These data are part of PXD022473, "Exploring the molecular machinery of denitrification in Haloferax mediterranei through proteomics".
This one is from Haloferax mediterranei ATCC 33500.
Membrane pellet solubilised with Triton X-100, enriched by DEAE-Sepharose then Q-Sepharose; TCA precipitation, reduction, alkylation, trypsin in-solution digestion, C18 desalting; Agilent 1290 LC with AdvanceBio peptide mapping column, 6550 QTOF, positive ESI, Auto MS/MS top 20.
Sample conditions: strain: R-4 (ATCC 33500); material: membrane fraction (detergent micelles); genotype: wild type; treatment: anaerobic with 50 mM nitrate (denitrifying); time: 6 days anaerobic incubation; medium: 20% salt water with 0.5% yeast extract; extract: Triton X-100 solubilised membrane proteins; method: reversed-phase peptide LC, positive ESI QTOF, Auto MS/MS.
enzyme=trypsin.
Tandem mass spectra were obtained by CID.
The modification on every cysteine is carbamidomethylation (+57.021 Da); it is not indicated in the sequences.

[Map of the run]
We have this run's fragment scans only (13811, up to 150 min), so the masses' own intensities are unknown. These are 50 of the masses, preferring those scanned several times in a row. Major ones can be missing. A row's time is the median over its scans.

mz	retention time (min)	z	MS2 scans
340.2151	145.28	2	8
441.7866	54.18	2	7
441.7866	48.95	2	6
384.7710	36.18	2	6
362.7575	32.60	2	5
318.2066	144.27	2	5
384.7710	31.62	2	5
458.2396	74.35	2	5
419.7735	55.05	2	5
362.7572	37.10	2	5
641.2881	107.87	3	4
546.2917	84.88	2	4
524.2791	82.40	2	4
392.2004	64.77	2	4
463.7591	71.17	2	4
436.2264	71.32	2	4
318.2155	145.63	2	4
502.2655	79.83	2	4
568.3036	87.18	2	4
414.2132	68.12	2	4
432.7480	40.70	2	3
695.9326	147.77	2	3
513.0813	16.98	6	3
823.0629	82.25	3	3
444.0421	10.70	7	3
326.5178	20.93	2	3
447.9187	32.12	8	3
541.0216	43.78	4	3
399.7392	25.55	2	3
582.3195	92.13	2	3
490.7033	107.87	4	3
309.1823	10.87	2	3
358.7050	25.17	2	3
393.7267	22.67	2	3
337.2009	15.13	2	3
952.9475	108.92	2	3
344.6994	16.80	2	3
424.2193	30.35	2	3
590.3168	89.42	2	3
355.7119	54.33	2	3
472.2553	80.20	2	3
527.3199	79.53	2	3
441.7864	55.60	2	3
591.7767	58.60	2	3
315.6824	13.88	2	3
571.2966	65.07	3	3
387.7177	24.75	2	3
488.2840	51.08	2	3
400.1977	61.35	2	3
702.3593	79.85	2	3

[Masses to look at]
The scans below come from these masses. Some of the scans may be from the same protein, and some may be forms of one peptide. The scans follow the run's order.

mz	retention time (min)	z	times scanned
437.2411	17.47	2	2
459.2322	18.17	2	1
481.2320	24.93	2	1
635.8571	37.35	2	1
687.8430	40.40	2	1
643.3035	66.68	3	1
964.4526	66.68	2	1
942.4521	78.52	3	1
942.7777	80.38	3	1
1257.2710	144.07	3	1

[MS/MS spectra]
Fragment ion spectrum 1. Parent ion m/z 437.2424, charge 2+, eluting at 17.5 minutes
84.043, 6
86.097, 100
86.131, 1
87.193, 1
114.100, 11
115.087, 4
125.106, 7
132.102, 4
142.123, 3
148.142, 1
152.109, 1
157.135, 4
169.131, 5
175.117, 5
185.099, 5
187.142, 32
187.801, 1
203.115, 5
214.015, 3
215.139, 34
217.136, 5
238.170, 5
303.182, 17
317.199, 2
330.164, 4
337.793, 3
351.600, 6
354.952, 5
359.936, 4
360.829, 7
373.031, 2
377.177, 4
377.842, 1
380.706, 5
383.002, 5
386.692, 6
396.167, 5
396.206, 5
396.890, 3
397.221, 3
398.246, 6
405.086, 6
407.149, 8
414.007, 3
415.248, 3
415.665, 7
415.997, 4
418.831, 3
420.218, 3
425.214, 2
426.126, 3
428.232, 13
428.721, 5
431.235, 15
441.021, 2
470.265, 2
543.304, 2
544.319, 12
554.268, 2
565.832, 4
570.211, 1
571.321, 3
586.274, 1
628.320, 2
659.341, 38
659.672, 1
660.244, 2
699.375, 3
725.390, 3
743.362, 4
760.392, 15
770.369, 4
Proposed sequence: LTDLQQR
Match confidence: high
Fragment assignments:
ion	m/z
imm(Q-NH3)	84.043
imm(L/I)	86.097
y1	175.117
a2	187.142
b2	215.139
y2	303.182
b3	330.164
y6++	380.706
precursor-H2O++	428.232
y3	431.235
y4	544.319
y5	659.341
b6	699.375
y6-NH3	743.362
y6	760.392

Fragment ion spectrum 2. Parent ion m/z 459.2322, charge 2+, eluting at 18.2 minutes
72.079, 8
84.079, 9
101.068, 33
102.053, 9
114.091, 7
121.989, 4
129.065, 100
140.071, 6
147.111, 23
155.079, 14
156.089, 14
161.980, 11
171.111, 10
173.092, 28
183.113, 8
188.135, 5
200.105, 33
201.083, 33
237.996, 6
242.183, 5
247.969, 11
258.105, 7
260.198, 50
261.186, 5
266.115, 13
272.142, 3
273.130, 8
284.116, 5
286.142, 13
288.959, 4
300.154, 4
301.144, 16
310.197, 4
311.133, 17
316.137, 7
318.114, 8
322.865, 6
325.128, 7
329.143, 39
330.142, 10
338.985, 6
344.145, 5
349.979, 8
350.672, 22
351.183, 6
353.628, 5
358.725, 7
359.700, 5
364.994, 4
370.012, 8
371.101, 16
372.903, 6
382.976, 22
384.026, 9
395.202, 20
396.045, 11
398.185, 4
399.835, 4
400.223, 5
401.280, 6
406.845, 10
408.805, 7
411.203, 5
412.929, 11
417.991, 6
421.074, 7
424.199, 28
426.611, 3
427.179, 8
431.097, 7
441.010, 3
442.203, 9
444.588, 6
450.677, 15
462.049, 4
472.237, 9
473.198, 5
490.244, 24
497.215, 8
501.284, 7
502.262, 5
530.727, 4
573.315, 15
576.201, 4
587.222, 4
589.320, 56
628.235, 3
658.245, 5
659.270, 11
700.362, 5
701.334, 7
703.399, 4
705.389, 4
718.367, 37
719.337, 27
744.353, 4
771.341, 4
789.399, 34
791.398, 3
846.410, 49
Proposed sequence: AGAEVN[Deamidated]DIK
Match confidence: high
Fragment assignments:
ion	m/z
imm(V)	72.079
imm(E)	102.053
b2	129.065
y1	147.111
b3	200.105
internal GAE	258.105
y2	260.198
internal AEV	300.154
b4-H2O	311.133
b4	329.143
internal EVN[Deamidated]	344.145
y6-H2O++	350.672
y7++	395.202
y4-H2O	472.237
y4	490.244
y5	589.320
y6-H2O	700.362
y6-NH3	701.334
y6	718.367
b8	771.341
y7	789.399
y8	846.410

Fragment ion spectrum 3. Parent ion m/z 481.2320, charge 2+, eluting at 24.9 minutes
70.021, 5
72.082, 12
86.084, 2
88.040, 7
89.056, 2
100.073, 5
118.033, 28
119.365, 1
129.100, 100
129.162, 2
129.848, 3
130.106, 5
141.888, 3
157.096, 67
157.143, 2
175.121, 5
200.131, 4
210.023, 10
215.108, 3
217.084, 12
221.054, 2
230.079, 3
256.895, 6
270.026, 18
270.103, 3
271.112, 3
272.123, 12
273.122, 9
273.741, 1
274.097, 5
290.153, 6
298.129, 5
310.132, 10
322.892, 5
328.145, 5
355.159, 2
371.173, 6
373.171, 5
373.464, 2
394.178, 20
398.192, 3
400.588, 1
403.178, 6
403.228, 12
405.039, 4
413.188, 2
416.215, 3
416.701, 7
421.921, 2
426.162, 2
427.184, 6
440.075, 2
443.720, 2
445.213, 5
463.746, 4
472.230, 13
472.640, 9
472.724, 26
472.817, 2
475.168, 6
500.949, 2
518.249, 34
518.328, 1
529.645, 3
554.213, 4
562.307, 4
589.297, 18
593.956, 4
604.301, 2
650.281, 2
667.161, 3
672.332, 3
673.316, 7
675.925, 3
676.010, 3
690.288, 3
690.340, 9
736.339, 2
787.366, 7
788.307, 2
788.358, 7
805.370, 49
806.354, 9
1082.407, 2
Proposed sequence: GVDTADLDR
Match confidence: high
Fragment assignments:
ion	m/z
imm(V)	72.082
imm(D)	88.040
a2	129.100
b2	157.096
y1	175.121
b3	272.123
y2-NH3	273.122
b4-H2O	355.159
b4	373.171
y7-H2O++	394.178
y3	403.228
y8-H2O++	443.720
precursor-H2O++	472.230
precursor-NH3++	472.724
y4	518.249
y5	589.297
b7	672.332
y6-NH3	673.316
y6	690.340
y7-H2O	787.366
y7-NH3	788.358
y7	805.370

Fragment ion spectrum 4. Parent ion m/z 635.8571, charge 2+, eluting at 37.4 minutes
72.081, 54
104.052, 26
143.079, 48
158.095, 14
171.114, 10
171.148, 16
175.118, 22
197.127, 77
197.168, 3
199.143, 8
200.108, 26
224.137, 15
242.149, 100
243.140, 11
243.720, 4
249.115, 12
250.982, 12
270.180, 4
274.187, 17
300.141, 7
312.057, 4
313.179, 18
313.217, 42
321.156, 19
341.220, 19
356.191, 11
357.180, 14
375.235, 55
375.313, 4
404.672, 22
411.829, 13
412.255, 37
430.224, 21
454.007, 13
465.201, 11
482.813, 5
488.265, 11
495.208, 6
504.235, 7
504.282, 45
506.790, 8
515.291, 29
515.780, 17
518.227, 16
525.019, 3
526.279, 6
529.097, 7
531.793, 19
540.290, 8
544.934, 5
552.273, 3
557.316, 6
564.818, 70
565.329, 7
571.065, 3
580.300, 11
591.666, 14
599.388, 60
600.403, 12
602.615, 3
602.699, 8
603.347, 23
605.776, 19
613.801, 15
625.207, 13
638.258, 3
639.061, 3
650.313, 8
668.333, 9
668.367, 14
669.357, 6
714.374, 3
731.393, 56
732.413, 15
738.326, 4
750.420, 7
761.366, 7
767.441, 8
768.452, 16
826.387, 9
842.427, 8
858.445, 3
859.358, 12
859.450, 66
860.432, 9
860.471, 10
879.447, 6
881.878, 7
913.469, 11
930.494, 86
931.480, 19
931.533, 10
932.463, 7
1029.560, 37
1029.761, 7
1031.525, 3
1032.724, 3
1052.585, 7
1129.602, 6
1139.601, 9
Proposed sequence: AAVVAQQVETVR
Match confidence: high
Fragment assignments:
ion	m/z
imm(V)	72.081
y1-NH3	158.095
internal AV	171.114
internal VV-CO	171.148
y1	175.118
internal VV	199.143
b3-H2O	224.137
b3	242.149
internal AVV	270.180
y2	274.187
b4	341.220
internal QQV	356.191
y3	375.235
b5	412.255
y4	504.282
y9++	515.291
y10++	564.818
y5	603.347
b7	668.367
y6-NH3	714.374
y6	731.393
b8-NH3	750.420
b8	767.441
y7-NH3	842.427
y7	859.450
b9-NH3	879.447
y8-NH3	913.469
y8	930.494
y9	1029.560

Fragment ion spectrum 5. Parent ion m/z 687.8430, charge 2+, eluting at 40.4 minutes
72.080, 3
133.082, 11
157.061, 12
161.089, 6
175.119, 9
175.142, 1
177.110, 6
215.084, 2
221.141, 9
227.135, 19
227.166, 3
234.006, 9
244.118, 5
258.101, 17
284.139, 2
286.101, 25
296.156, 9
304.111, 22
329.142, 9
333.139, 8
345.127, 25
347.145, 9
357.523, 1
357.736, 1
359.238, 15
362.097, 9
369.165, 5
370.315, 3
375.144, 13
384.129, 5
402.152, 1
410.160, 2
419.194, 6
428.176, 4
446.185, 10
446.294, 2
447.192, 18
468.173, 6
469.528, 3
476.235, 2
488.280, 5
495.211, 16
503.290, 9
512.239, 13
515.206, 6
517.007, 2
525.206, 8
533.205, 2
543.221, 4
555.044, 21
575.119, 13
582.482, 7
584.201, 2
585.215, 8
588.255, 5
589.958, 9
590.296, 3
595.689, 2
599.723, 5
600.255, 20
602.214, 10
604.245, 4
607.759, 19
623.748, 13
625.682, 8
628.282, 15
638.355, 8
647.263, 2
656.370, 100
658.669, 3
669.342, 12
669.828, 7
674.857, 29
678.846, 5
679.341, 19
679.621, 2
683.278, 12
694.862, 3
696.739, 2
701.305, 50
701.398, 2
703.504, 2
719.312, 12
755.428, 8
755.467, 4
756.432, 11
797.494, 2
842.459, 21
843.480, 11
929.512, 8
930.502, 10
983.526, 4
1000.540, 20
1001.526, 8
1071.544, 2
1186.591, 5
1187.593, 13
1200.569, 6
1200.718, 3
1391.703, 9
Proposed sequence: TSDAASSVPAEALR
Match confidence: high
Fragment assignments:
ion	m/z
imm(V)	72.080
a2	161.089
y1	175.119
b3-H2O	286.101
b3	304.111
y3	359.238
b4	375.144
b5-H2O	428.176
b5	446.185
y4	488.280
b6-H2O	515.206
y6-H2O	638.355
y6	656.370
precursor-H2O++	678.846
precursor-NH3++	679.341
b8-H2O	701.305
b8	719.312
y7	755.428
y8	842.459
y9	929.512
y10-NH3	983.526
y10	1000.540
y12	1186.591
b13	1200.569

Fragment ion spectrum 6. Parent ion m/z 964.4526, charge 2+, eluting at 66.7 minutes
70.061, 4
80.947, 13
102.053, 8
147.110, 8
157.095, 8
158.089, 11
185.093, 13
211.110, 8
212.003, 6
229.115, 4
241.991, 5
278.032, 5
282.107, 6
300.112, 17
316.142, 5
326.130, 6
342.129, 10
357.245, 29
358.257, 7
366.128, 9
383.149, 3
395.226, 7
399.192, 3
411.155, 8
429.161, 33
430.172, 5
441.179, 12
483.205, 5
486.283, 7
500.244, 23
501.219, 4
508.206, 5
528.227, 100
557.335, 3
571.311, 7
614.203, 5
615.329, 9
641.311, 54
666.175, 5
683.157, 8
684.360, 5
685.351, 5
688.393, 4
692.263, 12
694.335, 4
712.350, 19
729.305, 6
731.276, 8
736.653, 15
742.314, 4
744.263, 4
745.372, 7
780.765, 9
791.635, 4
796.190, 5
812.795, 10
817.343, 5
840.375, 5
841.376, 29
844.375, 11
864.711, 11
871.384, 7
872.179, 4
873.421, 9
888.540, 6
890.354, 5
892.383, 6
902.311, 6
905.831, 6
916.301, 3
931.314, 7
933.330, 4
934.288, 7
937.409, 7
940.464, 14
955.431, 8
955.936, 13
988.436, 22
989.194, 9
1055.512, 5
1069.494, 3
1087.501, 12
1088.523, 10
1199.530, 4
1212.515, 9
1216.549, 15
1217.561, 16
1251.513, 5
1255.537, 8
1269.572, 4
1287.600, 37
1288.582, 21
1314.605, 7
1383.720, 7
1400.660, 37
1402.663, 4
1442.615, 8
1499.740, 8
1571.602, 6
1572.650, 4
Proposed sequence: SPDEVIAEVDEEEEPIK
Match confidence: high
Fragment assignments:
ion	m/z
y1	147.110
a2	157.095
b2	185.093
internal EV	229.115
b3-H2O	282.107
b3	300.112
internal PDE	342.129
y3	357.245
b4-H2O	411.155
b4	429.161
y4	486.283
b5	528.227
y5	615.329
b6	641.311
b7-H2O	694.335
b7	712.350
b8	841.376
y7	873.421
b9	940.464
precursor-H2O++	955.431
precursor-NH3++	955.936
y8	988.436
y9-H2O	1069.494
y9	1087.501
y10-NH3	1199.530
y10	1216.549
y10 isotope	1217.561
y11-H2O	1269.572
y11	1287.600
y12	1400.660
b13	1442.615
y13	1499.740

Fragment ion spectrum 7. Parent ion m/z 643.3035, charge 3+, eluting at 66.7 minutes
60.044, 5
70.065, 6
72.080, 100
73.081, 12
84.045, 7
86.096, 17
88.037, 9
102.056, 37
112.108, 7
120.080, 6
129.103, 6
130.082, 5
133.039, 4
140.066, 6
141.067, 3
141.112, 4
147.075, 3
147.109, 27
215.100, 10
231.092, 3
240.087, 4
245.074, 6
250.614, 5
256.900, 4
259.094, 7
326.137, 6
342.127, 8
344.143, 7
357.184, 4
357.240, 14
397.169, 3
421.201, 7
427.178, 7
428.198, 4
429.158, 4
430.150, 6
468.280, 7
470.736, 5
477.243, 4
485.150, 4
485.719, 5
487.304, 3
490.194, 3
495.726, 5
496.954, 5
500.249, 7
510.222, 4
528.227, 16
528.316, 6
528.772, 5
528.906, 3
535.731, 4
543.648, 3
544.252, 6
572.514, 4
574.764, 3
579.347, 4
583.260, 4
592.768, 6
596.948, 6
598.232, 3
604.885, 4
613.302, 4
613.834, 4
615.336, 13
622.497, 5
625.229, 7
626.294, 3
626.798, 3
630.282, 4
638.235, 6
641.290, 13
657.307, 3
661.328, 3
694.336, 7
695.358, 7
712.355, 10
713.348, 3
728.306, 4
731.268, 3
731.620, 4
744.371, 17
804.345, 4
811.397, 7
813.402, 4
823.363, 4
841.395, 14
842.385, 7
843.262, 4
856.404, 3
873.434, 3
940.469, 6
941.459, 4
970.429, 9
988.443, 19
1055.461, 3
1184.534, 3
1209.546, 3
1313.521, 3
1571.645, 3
The same neutral mass as scan 6, in a different charge state and at about the same time. Recurring here: scan 6's b4, b5, b7, b8, b9, y5, y7 and y8.
Proposed sequence: SPDEVIAEVDEEEEPIK
Match confidence: high
Fragment assignments:
ion	m/z
a1	60.044
imm(P)	70.065
imm(V)	72.080
imm(E-H2O)	84.045
imm(L/I)	86.096
imm(E)	102.056
y1-H2O	129.103
internal DEV-H2O	326.137
internal PDE	342.127
internal DEV	344.143
b4	429.158
y4-H2O	468.280
y8-H2O++	485.719
b5-H2O	510.222
b5	528.227
y9++	544.252
y5	615.336
b7-H2O	694.336
b7	712.355
y6	744.371
a8	813.402
b8	841.395
y7-NH3	856.404
y7	873.434
b9	940.469
y8-H2O	970.429
y8	988.443
b11	1184.534
b14	1571.645

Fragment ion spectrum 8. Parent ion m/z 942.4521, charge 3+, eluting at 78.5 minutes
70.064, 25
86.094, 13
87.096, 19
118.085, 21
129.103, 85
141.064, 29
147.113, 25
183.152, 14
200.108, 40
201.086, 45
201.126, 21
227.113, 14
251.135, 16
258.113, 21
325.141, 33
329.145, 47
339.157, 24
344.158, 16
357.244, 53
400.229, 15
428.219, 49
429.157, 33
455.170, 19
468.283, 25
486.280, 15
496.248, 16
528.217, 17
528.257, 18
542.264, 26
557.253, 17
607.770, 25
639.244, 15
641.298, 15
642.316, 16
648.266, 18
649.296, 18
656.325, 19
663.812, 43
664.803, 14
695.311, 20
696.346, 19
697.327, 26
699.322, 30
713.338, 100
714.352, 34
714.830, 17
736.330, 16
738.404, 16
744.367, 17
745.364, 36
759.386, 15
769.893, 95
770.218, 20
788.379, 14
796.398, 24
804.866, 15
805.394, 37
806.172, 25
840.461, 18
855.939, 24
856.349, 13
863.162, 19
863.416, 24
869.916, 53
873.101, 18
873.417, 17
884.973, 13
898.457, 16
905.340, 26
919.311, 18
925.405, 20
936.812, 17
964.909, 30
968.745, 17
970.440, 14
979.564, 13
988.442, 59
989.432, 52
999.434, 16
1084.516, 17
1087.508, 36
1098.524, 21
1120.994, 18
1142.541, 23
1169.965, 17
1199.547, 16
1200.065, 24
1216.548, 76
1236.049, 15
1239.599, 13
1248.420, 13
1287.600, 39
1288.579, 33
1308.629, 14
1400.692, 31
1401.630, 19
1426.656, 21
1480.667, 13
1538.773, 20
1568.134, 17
Compared with scan 6, this peptide measures about 897.44 Da heavier. The peaks in common include that scan's y1, y3, y7, y8, y9, y10 and y11. Moved by the same mass: that scan's b6 to 1538.773 (b15 here).
Proposed sequence: AGAEVNDIKSPDEVIAEVDEEEEPIK
Match confidence: high
Fragment assignments:
ion	m/z
imm(P)	70.064
imm(L/I)	86.094
y1-H2O	129.103
y1	147.113
b4	329.145
y3	357.244
b5	428.219
internal SPDE	429.157
y4-H2O	468.283
b6	542.264
b13++	663.812
b14++	713.338
y6	744.367
b15++	769.893
b16-H2O++	796.398
b16++	805.394
y15-H2O++	863.416
b17++	869.916
y7	873.417
b9	898.457
y8-H2O	970.440
y8	988.442
y9	1087.508
y20++	1142.541
y10-NH3	1199.547
y10	1216.548
y11	1287.600
b13-H2O	1308.629
y12	1400.692
b15	1538.773

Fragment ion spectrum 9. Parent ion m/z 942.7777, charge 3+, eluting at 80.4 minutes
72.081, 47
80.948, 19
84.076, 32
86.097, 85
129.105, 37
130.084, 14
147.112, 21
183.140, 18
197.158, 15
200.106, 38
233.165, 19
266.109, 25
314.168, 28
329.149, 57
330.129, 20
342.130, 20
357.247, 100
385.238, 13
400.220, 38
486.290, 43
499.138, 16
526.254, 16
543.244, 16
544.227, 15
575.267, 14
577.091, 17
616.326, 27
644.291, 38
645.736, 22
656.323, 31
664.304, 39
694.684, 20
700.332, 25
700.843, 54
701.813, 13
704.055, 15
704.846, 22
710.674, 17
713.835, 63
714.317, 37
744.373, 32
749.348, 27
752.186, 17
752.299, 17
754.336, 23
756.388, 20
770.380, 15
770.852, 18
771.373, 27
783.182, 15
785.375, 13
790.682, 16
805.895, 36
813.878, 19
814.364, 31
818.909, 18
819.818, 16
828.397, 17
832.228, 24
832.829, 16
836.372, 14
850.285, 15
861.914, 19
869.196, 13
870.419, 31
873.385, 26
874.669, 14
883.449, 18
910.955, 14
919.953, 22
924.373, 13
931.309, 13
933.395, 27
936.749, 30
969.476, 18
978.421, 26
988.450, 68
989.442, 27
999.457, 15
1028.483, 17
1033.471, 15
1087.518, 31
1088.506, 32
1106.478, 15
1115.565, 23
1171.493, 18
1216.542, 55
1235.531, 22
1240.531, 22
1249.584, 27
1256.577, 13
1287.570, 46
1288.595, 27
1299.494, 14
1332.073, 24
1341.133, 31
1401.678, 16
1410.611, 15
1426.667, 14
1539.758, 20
Relative to scan 8, this peptide measures about 0.98 Da heavier. Shared peaks include scan 8's b4, y1, y3, y6, y8, y9 and y10. Shifted by that mass, divided by the ion's charge: scan 8's b6 to 543.244, b13++ to 664.304, b14++ to 713.835, b15 to 1539.758, b15++ to 770.380.
Proposed sequence: AGAEVN[Deamidated]DIKSPDEVIAEVDEEEEPIK
Match confidence: fairly high
Fragment assignments:
ion	m/z
imm(V)	72.081
imm(L/I)	86.097
y1-NH3	130.084
y1	147.112
b3	200.106
internal IAE	314.168
b4	329.149
internal VN[Deamidated]D	330.129
internal PDE	342.130
y3	357.247
y4	486.290
b6	543.244
y11++	644.291
b13++	664.304
y12++	700.843
b14-H2O++	704.846
b14++	713.835
y6	744.373
b8-NH3	754.336
b15++	770.380
b16++	805.895
b17-NH3++	861.914
b17++	870.419
b18-H2O++	910.955
b18++	919.953
y8	988.450
y18++	1028.483
b20-NH3++	1033.471
y9	1087.518
y10	1216.542
b23++	1235.531
y22++	1249.584
y11	1287.570
y24-NH3++	1341.133
b14	1426.667
b15	1539.758

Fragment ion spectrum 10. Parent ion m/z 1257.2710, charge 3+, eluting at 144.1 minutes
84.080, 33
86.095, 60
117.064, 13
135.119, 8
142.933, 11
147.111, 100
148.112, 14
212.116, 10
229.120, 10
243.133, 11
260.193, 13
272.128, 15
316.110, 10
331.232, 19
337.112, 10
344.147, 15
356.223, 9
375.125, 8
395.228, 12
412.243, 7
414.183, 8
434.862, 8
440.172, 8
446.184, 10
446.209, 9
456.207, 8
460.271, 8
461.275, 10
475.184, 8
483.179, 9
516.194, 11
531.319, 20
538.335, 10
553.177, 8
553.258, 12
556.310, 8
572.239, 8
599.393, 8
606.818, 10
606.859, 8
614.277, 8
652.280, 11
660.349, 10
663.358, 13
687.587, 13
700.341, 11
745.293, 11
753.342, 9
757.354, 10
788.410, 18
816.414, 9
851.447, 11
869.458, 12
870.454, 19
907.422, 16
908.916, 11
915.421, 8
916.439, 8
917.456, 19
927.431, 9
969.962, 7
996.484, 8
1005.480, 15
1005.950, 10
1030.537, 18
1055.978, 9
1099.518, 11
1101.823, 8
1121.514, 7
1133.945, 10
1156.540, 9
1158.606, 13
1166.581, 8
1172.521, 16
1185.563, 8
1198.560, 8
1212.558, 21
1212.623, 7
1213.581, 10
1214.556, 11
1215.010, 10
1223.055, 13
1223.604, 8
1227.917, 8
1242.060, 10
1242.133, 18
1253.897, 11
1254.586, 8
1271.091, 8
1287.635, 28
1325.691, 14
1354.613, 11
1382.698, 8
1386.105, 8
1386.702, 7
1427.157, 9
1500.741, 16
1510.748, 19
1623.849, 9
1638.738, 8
Proposed sequence: ELLGLDDIDDILGQIDEAAEMNVEQLEQEAEAIK
Match confidence: high
Fragment assignments:
ion	m/z
imm(K-NH3)	84.080
imm(L/I)	86.095
y1	147.111
b2	243.133
y2	260.193
internal DEA	316.110
y3	331.232
internal LDD	344.147
b3	356.223
b4-H2O	395.228
y4	460.271
y5	531.319
y6	660.349
y7	788.410
y14++	816.414
b8-H2O	851.447
b8	869.458
y16-H2O++	907.422
y16++	916.439
y8	917.456
y9	1030.537
b10	1099.518
y20-H2O++	1121.514
y10	1158.606
y21-H2O++	1185.563
b11	1212.623
y22-NH3++	1214.556
y22++	1223.055
y23-NH3++	1271.091
y11	1287.635
b12	1325.691
b13	1382.698
y12	1386.702
y13	1500.741
b14	1510.748
b15	1623.849

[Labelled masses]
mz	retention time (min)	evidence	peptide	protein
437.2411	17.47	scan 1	LTDLQQR	Uncharacterized protein (I3R672)
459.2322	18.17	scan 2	AGAEVN[Deamidated]DIK	hflC
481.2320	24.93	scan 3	GVDTADLDR	Uncharacterized protein (I3R672)
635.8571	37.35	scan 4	AAVVAQQVETVR	Uncharacterized protein (I3R672)
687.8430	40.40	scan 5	TSDAASSVPAEALR	Uncharacterized protein (I3R672)
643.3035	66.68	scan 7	SPDEVIAEVDEEEEPIK	hflC
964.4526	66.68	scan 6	SPDEVIAEVDEEEEPIK	hflC
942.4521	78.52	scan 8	AGAEVNDIKSPDEVIAEVDEEEEPIK	hflC
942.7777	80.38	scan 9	AGAEVN[Deamidated]DIKSPDEVIAEVDEEEEPIK	hflC
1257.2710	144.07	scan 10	ELLGLDDIDDILGQIDEAAEMNVEQLEQEAEAIK	hflC

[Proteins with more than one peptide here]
- Scans 1, 3, 4 and 5: 4 peptides of Uncharacterized protein (HFX_2040, I3R672). These scans cover residues 108-119, 122-128, 167-180 and 183-191 of its 341 residues.
- Scans 2, 6, 7, 8, 9 and 10: 4 peptides of Phosphoesterase (hflC, I3R2N0). These scans cover residues 314-373 of its 426 residues.